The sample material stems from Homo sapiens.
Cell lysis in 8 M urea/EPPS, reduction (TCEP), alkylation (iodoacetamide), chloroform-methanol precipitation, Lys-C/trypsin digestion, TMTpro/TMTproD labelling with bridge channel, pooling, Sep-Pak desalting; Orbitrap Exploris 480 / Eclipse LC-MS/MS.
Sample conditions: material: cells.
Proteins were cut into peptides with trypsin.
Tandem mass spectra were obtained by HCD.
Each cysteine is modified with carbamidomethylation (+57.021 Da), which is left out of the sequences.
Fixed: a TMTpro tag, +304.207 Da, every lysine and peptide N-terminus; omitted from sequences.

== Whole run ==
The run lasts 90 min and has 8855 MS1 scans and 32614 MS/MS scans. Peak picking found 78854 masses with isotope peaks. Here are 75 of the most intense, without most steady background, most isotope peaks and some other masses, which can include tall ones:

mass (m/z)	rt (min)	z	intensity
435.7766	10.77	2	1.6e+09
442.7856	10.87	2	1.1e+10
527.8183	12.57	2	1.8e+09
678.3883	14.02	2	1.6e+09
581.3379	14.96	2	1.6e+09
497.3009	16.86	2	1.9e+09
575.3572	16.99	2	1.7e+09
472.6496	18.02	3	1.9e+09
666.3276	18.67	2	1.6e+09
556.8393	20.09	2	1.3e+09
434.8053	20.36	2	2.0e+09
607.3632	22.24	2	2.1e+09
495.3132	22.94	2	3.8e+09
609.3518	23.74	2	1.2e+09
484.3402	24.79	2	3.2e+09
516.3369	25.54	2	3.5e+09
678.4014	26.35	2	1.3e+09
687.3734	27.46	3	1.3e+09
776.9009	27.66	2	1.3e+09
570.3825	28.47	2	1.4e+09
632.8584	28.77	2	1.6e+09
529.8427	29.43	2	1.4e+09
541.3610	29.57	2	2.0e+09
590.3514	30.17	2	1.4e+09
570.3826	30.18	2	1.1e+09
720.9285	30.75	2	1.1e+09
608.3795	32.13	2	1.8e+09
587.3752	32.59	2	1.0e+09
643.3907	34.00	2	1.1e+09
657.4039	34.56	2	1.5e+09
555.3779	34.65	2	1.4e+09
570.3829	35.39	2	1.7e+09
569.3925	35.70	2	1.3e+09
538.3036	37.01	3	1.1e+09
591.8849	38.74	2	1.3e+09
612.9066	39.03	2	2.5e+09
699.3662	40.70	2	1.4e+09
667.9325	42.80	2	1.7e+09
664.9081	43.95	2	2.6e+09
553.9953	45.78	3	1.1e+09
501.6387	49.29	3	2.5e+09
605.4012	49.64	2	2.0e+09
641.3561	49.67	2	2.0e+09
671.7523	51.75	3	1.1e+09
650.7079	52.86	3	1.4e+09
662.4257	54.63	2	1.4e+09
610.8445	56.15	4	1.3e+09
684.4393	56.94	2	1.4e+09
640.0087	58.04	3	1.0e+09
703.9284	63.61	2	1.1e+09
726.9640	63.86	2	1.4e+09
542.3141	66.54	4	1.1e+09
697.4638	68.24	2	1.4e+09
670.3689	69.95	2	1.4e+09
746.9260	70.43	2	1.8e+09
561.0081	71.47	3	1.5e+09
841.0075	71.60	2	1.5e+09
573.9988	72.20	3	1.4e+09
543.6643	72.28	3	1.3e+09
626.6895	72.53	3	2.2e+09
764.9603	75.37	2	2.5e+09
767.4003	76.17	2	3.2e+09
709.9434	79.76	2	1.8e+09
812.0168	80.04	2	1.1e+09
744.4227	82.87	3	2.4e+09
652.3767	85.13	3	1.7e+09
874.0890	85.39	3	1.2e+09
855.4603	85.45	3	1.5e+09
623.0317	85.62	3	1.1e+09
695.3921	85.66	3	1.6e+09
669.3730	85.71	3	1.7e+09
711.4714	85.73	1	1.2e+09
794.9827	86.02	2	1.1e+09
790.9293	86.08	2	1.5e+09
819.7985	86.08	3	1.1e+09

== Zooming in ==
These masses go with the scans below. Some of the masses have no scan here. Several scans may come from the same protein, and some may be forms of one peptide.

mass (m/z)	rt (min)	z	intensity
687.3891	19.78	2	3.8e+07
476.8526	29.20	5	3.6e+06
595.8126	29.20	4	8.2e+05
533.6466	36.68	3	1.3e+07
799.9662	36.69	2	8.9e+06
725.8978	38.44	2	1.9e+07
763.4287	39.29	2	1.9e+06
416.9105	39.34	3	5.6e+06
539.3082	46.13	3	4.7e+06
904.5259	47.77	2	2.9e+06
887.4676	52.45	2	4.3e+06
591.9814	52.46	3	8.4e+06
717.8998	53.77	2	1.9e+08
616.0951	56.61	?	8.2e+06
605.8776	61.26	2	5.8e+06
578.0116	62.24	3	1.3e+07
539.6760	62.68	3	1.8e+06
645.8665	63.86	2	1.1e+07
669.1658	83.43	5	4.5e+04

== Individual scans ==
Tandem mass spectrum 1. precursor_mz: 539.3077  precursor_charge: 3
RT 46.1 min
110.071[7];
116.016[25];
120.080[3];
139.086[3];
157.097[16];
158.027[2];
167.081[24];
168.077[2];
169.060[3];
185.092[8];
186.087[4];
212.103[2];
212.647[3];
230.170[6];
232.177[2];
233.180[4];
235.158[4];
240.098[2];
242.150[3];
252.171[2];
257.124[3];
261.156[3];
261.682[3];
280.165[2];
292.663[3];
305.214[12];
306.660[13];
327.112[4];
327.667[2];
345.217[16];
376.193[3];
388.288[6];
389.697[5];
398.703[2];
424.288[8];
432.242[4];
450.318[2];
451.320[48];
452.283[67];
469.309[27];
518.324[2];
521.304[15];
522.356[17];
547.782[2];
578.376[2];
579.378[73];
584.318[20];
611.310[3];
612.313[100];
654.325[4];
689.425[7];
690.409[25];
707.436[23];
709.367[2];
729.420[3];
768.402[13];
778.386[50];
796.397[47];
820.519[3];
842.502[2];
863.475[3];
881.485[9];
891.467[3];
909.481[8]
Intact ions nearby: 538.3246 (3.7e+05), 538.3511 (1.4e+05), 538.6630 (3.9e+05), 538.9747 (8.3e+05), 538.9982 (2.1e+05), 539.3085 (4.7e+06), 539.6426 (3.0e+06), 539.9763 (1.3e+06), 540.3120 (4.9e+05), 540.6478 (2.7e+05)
Sequence: FCPSIQGAK
Confidence: almost certain, 99%
Alternative assignments: none
Fragment assignments: 451.32 is y(1); 522.36 is y(2); 261.68 is y(2)^2+; 579.38 is y(3); 707.44 is y(4); 820.52 is y(5); 452.28 is b(1); 612.31 is b(2); 709.37 is b(3); 796.40 is b(4); 909.48 is b(5); 689.43 is y(4)-18; 690.41 is y(4)-17; 778.39 is b(4)-18; 891.47 is b(5)-18; 424.29 is a(1); 584.32 is a(2); 768.40 is a(4); 881.49 is a(5); 157.10 is internal PS-28; 167.08 is internal PS-18; 185.09 is internal PS; 186.09 is internal QG; 242.15 is internal IQ; 257.12 is internal QGA; 120.08 is imm(F); 305.21 is whole tag

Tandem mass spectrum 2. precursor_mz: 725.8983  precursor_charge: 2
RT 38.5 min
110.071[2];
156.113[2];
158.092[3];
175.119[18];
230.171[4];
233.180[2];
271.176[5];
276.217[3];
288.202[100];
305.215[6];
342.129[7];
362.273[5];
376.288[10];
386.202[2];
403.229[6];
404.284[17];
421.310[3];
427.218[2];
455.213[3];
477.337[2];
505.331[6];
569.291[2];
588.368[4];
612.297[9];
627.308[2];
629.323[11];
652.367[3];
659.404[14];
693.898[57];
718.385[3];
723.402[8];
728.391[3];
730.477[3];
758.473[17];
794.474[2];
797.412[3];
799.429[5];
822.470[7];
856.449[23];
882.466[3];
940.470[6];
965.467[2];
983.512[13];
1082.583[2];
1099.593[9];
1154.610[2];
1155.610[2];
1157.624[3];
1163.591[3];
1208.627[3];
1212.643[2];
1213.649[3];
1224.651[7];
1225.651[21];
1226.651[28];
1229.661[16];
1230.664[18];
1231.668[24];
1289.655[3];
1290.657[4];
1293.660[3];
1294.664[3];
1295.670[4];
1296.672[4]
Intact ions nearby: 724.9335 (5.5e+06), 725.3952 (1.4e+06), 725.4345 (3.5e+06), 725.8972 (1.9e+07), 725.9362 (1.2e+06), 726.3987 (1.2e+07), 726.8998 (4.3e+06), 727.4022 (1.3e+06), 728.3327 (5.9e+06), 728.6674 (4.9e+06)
Sequence: VTM[Oxidation]AVPEDLR
Confidence: almost certain, 99%
Alternative assignments: none
Fragment assignments: 175.12 is y(1); 288.20 is y(2); 403.23 is y(3); 629.32 is y(5); 728.39 is y(6); 799.43 is y(7); 404.28 is b(1); 505.33 is b(2); 652.37 is b(3); 723.40 is b(4); 822.47 is b(5); 1163.59 is b(8); 158.09 is y(1)-17; 271.18 is y(2)-17; 386.20 is y(3)-17; 612.30 is y(5)-17; 882.47 is y(8)-64; 983.51 is y(9)-64; 588.37 is b(3)-64; 659.40 is b(4)-64; 758.47 is b(5)-64; 1099.59 is b(8)-64; 376.29 is a(1); 477.34 is a(2); 794.47 is a(5); 693.90 is prec-64^2+; 342.13 is internal PED; 455.21 is internal PEDL; 305.22 is whole tag

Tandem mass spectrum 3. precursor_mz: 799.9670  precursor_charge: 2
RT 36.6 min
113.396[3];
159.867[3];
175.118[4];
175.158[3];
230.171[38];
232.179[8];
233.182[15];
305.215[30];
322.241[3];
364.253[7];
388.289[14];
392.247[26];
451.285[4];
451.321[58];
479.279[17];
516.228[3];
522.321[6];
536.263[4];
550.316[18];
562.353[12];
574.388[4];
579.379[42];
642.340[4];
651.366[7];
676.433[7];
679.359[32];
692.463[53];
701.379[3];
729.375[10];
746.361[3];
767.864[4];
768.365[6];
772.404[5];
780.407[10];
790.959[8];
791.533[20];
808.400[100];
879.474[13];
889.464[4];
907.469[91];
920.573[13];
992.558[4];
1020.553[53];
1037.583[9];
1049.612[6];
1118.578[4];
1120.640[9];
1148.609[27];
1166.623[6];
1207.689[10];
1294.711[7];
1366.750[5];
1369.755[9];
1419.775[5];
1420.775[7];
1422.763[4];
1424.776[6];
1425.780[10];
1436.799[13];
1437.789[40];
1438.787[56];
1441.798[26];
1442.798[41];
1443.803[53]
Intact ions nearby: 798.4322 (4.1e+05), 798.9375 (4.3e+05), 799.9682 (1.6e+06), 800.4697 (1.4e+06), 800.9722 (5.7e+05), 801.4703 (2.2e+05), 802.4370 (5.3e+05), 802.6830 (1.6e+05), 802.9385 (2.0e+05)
Sequence: SSAEEVLQK
Confidence: almost certain, 99%
Alternative assignments: none
Fragment assignments: 451.32 is y(1); 579.38 is y(2); 692.46 is y(3); 791.53 is y(4); 920.57 is y(5); 1049.61 is y(6); 1207.69 is y(8); 392.25 is b(1); 479.28 is b(2); 550.32 is b(3); 679.36 is b(4); 808.40 is b(5); 907.47 is b(6); 1020.55 is b(7); 1148.61 is b(8); 562.35 is y(2)-17; 889.46 is b(6)-18; 364.25 is a(1); 451.29 is a(2); 522.32 is a(3); 651.37 is a(4); 780.41 is a(5); 879.47 is a(6); 992.56 is a(7); 790.96 is prec-18^2+; 305.22 is whole tag

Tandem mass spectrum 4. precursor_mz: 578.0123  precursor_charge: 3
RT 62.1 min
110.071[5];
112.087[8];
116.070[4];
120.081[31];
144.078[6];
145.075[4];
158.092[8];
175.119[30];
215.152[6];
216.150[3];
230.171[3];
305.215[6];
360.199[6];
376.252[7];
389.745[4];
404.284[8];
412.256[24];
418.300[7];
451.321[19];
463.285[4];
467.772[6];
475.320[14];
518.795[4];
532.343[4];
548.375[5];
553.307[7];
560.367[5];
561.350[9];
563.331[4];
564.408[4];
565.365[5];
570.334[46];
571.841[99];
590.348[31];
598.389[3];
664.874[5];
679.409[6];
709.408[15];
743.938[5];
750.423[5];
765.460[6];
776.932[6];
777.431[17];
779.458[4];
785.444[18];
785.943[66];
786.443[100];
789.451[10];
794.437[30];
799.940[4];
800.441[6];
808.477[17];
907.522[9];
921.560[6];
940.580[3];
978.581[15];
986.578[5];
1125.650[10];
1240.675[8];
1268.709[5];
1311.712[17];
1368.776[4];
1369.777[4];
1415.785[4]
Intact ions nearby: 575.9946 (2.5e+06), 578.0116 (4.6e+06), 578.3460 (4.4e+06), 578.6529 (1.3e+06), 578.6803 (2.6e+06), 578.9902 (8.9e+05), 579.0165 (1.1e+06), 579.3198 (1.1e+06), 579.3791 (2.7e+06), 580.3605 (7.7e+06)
Sequence: VADFGLVRPLGGAR
Confidence: almost certain, 99%
Alternative assignments: none
Fragment assignments: 175.12 is y(1); 360.20 is y(4); 570.33 is y(6); 571.84 is y(11)^2+; 664.87 is y(13)^2+; 404.28 is b(1); 475.32 is b(2); 590.35 is b(3); 794.44 is b(5); 907.52 is b(6); 743.94 is b(12)^2+; 779.46 is b(13)^2+; 158.09 is y(1)-17; 553.31 is y(6)-17; 709.41 is y(7)-17; 808.48 is y(8)-17; 921.56 is y(9)-17; 978.58 is y(10)-17; 1125.65 is y(11)-17; 563.33 is y(11)-17^2+; 1240.68 is y(12)-17; 1311.71 is y(13)-17; 112.09 is imm(R-17); 120.08 is imm(F); 305.22 is whole tag

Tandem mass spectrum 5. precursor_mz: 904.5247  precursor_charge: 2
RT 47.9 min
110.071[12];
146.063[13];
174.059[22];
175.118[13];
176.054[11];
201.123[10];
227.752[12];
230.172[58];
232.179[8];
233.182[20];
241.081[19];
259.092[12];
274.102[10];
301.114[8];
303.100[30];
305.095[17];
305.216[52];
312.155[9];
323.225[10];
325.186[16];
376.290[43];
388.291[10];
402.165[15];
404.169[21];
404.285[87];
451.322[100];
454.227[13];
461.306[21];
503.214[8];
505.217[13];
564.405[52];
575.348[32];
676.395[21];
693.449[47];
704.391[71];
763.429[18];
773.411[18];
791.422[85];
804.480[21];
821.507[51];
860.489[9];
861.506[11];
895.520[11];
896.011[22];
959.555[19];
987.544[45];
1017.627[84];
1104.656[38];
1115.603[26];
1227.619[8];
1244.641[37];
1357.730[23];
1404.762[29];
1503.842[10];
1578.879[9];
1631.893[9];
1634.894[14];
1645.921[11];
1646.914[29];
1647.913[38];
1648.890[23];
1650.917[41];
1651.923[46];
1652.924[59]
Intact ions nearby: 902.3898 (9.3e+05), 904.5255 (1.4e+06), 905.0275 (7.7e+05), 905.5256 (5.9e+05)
Sequence: VGNESPVQELK
Confidence: almost certain, 99%
Alternative assignments: none
Fragment assignments: 451.32 is y(1); 564.41 is y(2); 693.45 is y(3); 821.51 is y(4); 1017.63 is y(6); 1104.66 is y(7); 1404.76 is y(10); 404.29 is b(1); 461.31 is b(2); 575.35 is b(3); 704.39 is b(4); 791.42 is b(5); 987.54 is b(7); 1115.60 is b(8); 1244.64 is b(9); 1357.73 is b(10); 804.48 is y(4)-17; 773.41 is b(5)-18; 1227.62 is b(9)-17; 376.29 is a(1); 676.40 is a(4); 763.43 is a(5); 959.56 is a(7); 895.52 is prec-18^2+; 896.01 is prec-17^2+; 301.11 is internal GNE; 325.19 is internal PVQ; 454.23 is internal PVQE; 305.22 is whole tag

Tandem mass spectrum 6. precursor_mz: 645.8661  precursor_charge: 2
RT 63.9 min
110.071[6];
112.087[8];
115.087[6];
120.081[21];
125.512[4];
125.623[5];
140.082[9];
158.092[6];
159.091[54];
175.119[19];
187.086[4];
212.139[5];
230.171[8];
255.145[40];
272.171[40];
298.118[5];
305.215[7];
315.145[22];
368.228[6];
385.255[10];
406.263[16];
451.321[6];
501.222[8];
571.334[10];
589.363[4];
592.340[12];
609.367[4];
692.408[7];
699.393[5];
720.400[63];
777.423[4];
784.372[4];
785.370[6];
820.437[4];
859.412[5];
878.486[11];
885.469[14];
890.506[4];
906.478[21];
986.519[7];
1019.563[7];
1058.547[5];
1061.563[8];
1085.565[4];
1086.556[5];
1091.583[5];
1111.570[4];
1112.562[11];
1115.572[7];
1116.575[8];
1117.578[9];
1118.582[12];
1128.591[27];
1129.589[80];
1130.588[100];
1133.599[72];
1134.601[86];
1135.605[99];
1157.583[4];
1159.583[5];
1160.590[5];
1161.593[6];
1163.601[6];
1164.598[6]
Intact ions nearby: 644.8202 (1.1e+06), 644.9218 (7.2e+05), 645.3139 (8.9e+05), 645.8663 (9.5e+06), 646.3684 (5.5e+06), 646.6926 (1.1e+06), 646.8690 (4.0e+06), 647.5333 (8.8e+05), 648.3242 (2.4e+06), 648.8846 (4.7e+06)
Sequence: TWQWLPR
Confidence: almost certain, 99%
Alternative assignments: none
Fragment assignments: 175.12 is y(1); 272.17 is y(2); 385.26 is y(3); 571.33 is y(4); 699.39 is y(5); 885.47 is y(6); 406.26 is b(1); 592.34 is b(2); 720.40 is b(3); 906.48 is b(4); 1019.56 is b(5); 158.09 is y(1)-17; 255.15 is y(2)-17; 368.23 is y(3)-17; 692.41 is a(3); 878.49 is a(4); 501.22 is internal WQW; 112.09 is imm(R-17); 159.09 is imm(W); 305.22 is whole tag

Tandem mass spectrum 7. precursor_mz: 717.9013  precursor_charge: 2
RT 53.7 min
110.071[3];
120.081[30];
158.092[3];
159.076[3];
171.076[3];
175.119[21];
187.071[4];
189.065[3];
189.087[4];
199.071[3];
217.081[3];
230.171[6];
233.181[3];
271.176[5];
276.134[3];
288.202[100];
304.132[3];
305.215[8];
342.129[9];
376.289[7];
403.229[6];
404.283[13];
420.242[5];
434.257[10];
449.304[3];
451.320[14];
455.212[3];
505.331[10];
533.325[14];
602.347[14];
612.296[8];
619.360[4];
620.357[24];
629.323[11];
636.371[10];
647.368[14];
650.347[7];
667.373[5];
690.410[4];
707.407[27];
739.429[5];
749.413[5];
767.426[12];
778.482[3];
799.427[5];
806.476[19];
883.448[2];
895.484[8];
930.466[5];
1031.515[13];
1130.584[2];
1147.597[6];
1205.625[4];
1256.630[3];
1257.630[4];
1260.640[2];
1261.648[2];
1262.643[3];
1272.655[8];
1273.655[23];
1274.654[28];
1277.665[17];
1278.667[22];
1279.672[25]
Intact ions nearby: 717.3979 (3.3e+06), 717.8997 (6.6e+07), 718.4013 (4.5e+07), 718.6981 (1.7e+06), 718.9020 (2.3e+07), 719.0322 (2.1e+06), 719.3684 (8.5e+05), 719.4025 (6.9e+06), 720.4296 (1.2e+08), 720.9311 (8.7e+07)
Relative to scan 2, the neutral mass is about 15.99 Da lighter. The peaks in common include that scan's b(1), b(2), y(1), y(2), y(3), y(5) and y(7). Moved by the same mass: scan 2's b(3) to 636.37, b(4) to 707.41, b(5) to 806.48, b(8) to 1147.60.
Sequence: VTMAVPEDLR
Confidence: almost certain, 99%
Alternative assignments: none
Fragment assignments: 175.12 is y(1); 288.20 is y(2); 403.23 is y(3); 629.32 is y(5); 799.43 is y(7); 930.47 is y(8); 1031.52 is y(9); 404.28 is b(1); 505.33 is b(2); 636.37 is b(3); 707.41 is b(4); 806.48 is b(5); 1147.60 is b(8); 158.09 is y(1)-17; 271.18 is y(2)-17; 612.30 is y(5)-17; 376.29 is a(1); 778.48 is a(5); 304.13 is internal TMA; 342.13 is internal PED; 455.21 is internal PEDL; 305.22 is whole tag

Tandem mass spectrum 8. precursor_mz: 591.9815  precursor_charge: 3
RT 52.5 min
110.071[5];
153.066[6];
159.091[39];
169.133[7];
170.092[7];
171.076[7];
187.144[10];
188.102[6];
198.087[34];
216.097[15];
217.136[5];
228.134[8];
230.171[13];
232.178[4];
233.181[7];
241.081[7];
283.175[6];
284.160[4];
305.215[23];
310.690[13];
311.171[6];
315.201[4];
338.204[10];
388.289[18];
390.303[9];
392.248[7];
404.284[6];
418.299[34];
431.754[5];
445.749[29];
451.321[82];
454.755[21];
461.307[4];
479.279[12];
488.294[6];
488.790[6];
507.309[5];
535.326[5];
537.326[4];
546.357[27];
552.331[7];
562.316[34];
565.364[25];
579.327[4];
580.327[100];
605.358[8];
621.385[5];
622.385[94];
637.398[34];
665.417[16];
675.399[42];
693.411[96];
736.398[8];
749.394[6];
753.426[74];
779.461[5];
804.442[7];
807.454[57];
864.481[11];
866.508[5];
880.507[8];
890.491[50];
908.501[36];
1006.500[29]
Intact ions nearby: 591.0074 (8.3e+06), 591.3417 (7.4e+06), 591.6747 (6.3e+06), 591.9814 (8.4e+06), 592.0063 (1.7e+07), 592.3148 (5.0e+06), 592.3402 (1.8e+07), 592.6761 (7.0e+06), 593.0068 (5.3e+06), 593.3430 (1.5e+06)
Sequence: IQEESDMWK
Confidence: almost certain, 99%
Alternative assignments: none
Fragment assignments: 451.32 is y(1); 637.40 is y(2); 418.30 is b(1); 546.36 is b(2); 675.40 is b(3); 804.44 is b(4); 1006.50 is b(6); 310.69 is y(2)-17^2+; 390.30 is a(1); 159.09 is imm(W); 305.22 is whole tag
Likely interfering peptide: SSTINTIMGNK, 3+, precursor 592.01. Ions: 479.28 is b(2); 565.36 is y(2); 580.33 is b(3); 622.39 is y(3); 693.41 is b(4); 753.43 is y(4); 807.45 is b(5); 866.51 is y(5); 908.50 is b(6)

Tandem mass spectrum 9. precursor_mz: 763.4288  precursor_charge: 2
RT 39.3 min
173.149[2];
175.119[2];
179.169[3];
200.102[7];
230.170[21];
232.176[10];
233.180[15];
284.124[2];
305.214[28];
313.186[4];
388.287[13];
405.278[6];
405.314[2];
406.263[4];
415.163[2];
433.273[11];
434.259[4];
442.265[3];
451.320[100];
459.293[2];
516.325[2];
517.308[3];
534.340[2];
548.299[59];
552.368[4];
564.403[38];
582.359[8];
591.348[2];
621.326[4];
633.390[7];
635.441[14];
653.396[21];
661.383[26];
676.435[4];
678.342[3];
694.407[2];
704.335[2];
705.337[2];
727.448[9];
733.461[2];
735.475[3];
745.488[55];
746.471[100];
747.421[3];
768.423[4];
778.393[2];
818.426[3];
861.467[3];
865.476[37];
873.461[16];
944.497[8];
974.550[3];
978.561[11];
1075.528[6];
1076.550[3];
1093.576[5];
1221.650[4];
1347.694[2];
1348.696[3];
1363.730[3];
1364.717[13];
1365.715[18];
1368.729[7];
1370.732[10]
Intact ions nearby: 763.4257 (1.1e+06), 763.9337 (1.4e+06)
Sequence: QDLPDAMK
Confidence: almost certain, 99%
Alternative assignments: none
Fragment assignments: 451.32 is y(1); 582.36 is y(2); 653.40 is y(3); 768.42 is y(4); 865.48 is y(5); 978.56 is y(6); 1093.58 is y(7); 433.27 is b(1); 548.30 is b(2); 661.38 is b(3); 873.46 is b(5); 944.50 is b(6); 1076.55 is y(7)-17; 405.28 is a(1); 633.39 is a(3); 284.12 is internal PDA; 415.16 is internal PDAM; 305.21 is whole tag

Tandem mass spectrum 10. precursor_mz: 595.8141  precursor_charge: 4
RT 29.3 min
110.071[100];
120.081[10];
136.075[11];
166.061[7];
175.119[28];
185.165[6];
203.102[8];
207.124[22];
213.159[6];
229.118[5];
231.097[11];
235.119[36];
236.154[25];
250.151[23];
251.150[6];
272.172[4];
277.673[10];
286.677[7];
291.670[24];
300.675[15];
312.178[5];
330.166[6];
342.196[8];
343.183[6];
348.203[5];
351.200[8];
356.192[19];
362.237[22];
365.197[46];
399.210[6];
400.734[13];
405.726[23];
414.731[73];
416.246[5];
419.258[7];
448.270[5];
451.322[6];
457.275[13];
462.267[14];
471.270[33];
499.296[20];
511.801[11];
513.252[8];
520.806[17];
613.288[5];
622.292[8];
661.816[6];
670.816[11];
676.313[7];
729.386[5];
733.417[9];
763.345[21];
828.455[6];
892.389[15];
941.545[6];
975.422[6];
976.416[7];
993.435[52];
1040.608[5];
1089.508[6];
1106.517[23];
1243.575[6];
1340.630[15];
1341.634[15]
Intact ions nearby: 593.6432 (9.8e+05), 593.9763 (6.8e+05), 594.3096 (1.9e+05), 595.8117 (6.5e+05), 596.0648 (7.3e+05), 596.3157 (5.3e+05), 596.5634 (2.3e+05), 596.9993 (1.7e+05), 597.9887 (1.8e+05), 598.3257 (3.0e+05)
Sequence: GHTEVIVPHLTESYNSHR
Confidence: almost certain, 99%
Alternative assignments: none
Fragment assignments: 175.12 is y(1); 312.18 is y(2); 399.21 is y(3); 513.25 is y(4); 676.31 is y(5); 763.35 is y(6); 892.39 is y(7); 993.44 is y(8); 1106.52 is y(9); 1243.58 is y(10); 622.29 is y(10)^2+; 1340.63 is y(11); 670.82 is y(11)^2+; 362.24 is b(1); 499.30 is b(2); 250.15 is b(2)^2+; 300.68 is b(3)^2+; 729.39 is b(4); 365.20 is b(4)^2+; 828.46 is b(5); 414.73 is b(5)^2+; 941.55 is b(6); 471.27 is b(6)^2+; 1040.61 is b(7); 520.81 is b(7)^2+; 975.42 is y(8)-18; 976.42 is y(8)-17; 1089.51 is y(9)-17; 613.29 is y(10)-18^2+; 661.82 is y(11)-18^2+; 291.67 is b(3)-18^2+; 356.19 is b(4)-18^2+; 405.73 is b(5)-18^2+; 462.27 is b(6)-18^2+; 511.80 is b(7)-18^2+; 185.17 is internal VI-28; 203.10 is internal TE-28; 207.12 is internal PH-28; 213.16 is internal VI; 229.12 is internal EV; 231.10 is internal TE; 235.12 is internal PH; 251.15 is internal HL; 330.17 is internal TEV; 348.20 is internal PHL; 110.07 is imm(H); 136.08 is imm(Y); 1341.63 is y(11) isotope

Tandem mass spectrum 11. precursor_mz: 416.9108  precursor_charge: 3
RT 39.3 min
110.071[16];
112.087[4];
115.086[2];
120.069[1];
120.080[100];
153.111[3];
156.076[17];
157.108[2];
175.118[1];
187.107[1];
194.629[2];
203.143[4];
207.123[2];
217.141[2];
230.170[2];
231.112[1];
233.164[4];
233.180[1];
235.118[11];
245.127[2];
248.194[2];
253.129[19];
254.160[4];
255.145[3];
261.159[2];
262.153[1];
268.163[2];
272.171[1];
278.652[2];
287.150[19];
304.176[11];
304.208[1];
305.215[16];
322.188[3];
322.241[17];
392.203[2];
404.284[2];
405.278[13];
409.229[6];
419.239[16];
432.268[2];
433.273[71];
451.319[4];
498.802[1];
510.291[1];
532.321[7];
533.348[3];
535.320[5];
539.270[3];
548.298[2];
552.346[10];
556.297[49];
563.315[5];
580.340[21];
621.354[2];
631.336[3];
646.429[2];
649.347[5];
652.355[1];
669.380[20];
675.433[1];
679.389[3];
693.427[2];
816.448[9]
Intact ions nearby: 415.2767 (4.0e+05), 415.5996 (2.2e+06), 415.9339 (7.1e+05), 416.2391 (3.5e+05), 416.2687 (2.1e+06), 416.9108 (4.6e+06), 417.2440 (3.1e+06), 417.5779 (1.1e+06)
Sequence: QFLFRPH
Confidence: almost certain, 99%
Alternative assignments: none
Fragment assignments: 156.08 is y(1); 253.13 is y(2); 409.23 is y(3); 556.30 is y(4); 278.65 is y(4)^2+; 669.38 is y(5); 816.45 is y(6); 433.27 is b(1); 580.34 is b(2); 693.43 is b(3); 498.80 is b(5)^2+; 235.12 is y(2)-18; 392.20 is y(3)-17; 539.27 is y(4)-17; 652.36 is y(5)-17; 563.32 is b(2)-17; 405.28 is a(1); 552.35 is a(2); 233.16 is internal FL-28; 254.16 is internal RP; 261.16 is internal FL; 304.18 is internal FR; 110.07 is imm(H); 112.09 is imm(R-17); 120.08 is imm(F); 305.22 is whole tag

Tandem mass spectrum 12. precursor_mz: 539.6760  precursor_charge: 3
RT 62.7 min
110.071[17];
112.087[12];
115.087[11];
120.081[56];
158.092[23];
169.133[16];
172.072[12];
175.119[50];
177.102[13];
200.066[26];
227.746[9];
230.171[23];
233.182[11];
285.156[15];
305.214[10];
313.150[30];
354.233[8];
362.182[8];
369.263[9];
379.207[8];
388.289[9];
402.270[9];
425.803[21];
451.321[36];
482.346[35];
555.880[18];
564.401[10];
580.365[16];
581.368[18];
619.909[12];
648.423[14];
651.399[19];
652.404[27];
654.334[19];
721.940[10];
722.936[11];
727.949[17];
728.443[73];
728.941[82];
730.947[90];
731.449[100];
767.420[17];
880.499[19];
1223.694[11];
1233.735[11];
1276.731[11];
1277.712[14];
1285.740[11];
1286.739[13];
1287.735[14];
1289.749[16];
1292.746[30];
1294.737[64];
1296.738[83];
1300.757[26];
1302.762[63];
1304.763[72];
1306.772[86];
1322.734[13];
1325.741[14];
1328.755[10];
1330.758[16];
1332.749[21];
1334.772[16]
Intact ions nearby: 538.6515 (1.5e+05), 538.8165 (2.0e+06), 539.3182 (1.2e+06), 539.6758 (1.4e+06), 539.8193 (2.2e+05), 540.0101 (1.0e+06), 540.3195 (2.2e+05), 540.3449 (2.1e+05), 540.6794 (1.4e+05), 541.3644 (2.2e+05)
Sequence: KLLFQGFR
Confidence: almost certain, 99%
Alternative assignments: none
Fragment assignments: 175.12 is y(1); 379.21 is y(3); 654.33 is y(5); 767.42 is y(6); 880.50 is y(7); 369.26 is b(1)^2+; 425.80 is b(2)^2+; 482.35 is b(3)^2+; 555.88 is b(4)^2+; 619.91 is b(5)^2+; 648.42 is b(6)^2+; 158.09 is y(1)-17; 362.18 is y(3)-17; 112.09 is imm(R-17); 120.08 is imm(F); 305.21 is whole tag

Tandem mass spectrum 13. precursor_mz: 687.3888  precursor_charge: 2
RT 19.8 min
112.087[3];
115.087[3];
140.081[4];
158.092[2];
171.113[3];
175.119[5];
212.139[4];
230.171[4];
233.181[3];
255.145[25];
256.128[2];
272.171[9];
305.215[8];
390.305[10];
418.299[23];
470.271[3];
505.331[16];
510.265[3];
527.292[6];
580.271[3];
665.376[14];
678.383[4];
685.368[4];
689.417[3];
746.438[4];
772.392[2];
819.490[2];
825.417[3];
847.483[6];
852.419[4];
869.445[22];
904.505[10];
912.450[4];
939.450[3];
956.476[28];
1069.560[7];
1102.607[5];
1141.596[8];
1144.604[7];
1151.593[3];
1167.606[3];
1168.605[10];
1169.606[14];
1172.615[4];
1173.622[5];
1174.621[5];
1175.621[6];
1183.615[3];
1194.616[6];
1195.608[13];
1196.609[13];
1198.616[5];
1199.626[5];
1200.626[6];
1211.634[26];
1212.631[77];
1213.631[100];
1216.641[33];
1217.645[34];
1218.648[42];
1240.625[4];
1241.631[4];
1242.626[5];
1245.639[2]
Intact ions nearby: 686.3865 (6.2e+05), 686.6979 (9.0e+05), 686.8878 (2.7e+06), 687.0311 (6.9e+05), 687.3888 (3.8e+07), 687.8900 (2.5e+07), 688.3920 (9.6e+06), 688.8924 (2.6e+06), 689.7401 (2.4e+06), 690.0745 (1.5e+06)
Sequence: LSPSGTGPTPR
Confidence: almost certain, 99%
Alternative assignments: none
Fragment assignments: 175.12 is y(1); 272.17 is y(2); 470.27 is y(4); 527.29 is y(5); 685.37 is y(7); 772.39 is y(8); 869.45 is y(9); 956.48 is y(10); 418.30 is b(1); 505.33 is b(2); 689.42 is b(4); 746.44 is b(5); 847.48 is b(6); 904.51 is b(7); 1102.61 is b(9); 158.09 is y(1)-17; 255.15 is y(2)-17; 510.27 is y(5)-17; 852.42 is y(9)-17; 939.45 is y(10)-17; 390.31 is a(1); 819.49 is a(6); 678.38 is prec-18^2+; 256.13 is internal TGP; 112.09 is imm(R-17); 305.22 is whole tag

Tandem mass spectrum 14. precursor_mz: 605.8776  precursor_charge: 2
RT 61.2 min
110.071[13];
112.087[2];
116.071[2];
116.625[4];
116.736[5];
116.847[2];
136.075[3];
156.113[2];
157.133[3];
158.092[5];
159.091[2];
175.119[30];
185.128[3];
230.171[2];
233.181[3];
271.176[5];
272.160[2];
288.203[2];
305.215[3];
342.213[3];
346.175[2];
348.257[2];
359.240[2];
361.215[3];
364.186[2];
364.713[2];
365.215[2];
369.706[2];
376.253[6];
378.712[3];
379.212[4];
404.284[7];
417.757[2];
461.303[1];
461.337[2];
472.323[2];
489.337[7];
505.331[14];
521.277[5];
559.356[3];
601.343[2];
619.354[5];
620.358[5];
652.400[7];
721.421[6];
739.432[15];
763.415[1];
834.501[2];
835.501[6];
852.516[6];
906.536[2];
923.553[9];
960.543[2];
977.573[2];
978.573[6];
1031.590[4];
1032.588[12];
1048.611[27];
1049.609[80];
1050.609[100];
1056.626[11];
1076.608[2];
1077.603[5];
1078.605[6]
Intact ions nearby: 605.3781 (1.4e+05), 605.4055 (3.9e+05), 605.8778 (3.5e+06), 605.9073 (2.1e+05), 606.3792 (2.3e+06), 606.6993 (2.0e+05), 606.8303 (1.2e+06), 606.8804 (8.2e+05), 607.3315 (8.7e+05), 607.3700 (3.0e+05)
Sequence: ALYSLALR
Confidence: almost certain, 99%
Alternative assignments: none
Fragment assignments: 175.12 is y(1); 288.20 is y(2); 359.24 is y(3); 472.32 is y(4); 559.36 is y(5); 835.50 is y(7); 376.25 is b(1); 489.34 is b(2); 652.40 is b(3); 739.43 is b(4); 852.52 is b(5); 923.55 is b(6); 158.09 is y(1)-17; 271.18 is y(2)-17; 342.21 is y(3)-17; 721.42 is b(4)-18; 834.50 is b(5)-18; 348.26 is a(1); 461.34 is a(2); 272.16 is internal SLA; 346.18 is internal LYS-18; 364.19 is internal LYS; 112.09 is imm(R-17); 136.08 is imm(Y); 305.22 is whole tag

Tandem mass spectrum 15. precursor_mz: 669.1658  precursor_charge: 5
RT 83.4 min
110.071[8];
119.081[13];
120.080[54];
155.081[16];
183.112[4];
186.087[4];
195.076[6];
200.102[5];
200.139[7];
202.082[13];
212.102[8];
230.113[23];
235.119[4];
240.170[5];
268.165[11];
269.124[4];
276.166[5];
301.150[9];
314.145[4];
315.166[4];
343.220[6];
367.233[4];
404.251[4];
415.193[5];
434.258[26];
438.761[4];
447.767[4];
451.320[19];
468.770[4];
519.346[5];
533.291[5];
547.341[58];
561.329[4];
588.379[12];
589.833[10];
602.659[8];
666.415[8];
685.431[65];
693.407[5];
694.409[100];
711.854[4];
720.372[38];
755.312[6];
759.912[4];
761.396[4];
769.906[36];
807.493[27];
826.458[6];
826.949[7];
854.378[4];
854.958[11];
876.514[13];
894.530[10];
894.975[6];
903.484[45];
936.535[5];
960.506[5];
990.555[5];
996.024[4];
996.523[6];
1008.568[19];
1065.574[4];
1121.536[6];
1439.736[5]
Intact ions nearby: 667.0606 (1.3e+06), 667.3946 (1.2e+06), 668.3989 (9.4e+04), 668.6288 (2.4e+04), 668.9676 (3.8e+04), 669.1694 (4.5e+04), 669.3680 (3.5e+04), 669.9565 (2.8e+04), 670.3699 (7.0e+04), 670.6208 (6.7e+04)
Sequence: EIFISNITQANPGIVTCLENHPHK selected as M+1
Confidence: almost certain, 98%
Alternative assignments: none
Fragment assignments: 451.32 is y(1); 588.38 is y(2); 685.43 is y(3); 343.22 is y(3)^2+; 936.54 is y(5); 468.77 is y(5)^2+; 1065.57 is y(6); 533.29 is y(6)^2+; 589.83 is y(7)^2+; 1439.74 is y(9); 720.37 is y(9)^2+; 769.91 is y(10)^2+; 854.96 is y(12)^2+; 903.48 is y(13)^2+; 602.66 is y(13)^3+; 960.51 is y(14)^2+; 996.02 is y(15)^2+; 434.26 is b(1); 547.34 is b(2); 694.41 is b(3); 807.49 is b(4); 894.53 is b(5); 1008.57 is b(6); 711.85 is y(9)-17^2+; 761.40 is y(10)-17^2+; 894.98 is y(13)-17^2+; 876.51 is b(5)-18; 990.56 is b(6)-18; 519.35 is a(2); 666.42 is a(3); 155.08 is internal PG; 186.09 is internal AN; 200.10 is internal QA; 202.08 is internal SN; 212.10 is internal NP; 230.11 is internal TQ; 235.12 is internal HP; 268.17 is internal PGI; 269.12 is internal NPG; 301.15 is internal TQA; 314.15 is internal QAN; 315.17 is internal ISN; 367.23 is internal PGIV; 415.19 is internal TQAN; 110.07 is imm(H); 120.08 is imm(F); 996.52 is y(15)^2+ isotope

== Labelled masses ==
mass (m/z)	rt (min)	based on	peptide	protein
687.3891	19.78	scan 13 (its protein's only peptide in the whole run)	LSPSGTGPTPR	KLHDC4 (rests on one peptide)
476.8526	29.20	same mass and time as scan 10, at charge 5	GHTEVIVPHLTESYNSHR	UBA6
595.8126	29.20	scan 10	GHTEVIVPHLTESYNSHR	UBA6
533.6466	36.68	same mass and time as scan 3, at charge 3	SSAEEVLQK	UBA6
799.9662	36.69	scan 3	SSAEEVLQK	UBA6
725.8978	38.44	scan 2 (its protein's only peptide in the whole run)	VTM[Oxidation]AVPEDLR	FXR2 (rests on one peptide)
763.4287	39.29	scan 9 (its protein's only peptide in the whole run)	QDLPDAMK	ARF6 (rests on one peptide)
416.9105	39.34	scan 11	QFLFRPH	UBA6
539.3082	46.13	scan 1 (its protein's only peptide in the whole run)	FCPSIQGAK	FBXO30 (rests on one peptide)
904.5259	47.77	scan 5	VGNESPVQELK	WDR44
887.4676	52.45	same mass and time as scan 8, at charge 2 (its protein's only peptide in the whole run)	IQEESDMWK	NKAPD1 (rests on one peptide)
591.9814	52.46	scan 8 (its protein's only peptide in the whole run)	IQEESDMWK	NKAPD1 (rests on one peptide)
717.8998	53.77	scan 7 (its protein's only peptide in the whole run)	VTMAVPEDLR	FXR2 (rests on one peptide)
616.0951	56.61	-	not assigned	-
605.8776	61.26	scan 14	ALYSLALR	TNK1
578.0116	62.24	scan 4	VADFGLVRPLGGAR	TNK1
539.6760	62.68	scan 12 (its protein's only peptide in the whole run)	KLLFQGFR	BRAF (rests on one peptide)
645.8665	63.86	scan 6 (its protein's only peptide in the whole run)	TWQWLPR	BRPF1 (or a close relative) (rests on one peptide)
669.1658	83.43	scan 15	EIFISNITQANPGIVTCLENHPHK selected as M+1	UBA6

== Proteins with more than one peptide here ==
- Scans 3, 10, 11 and 15: 4 peptides of Ubiquitin-like modifier-activating enzyme 6 (UBA6, A0AVT1). These scans cover residues 215-238, 509-515, 598-615 and 664-672 of its 1052 residues.
- Scans 4 and 14: 2 peptides of Non-receptor tyrosine-protein kinase TNK1 (TNK1, Q13470). These scans cover residues 261-274 and 351-358 of its 666 residues.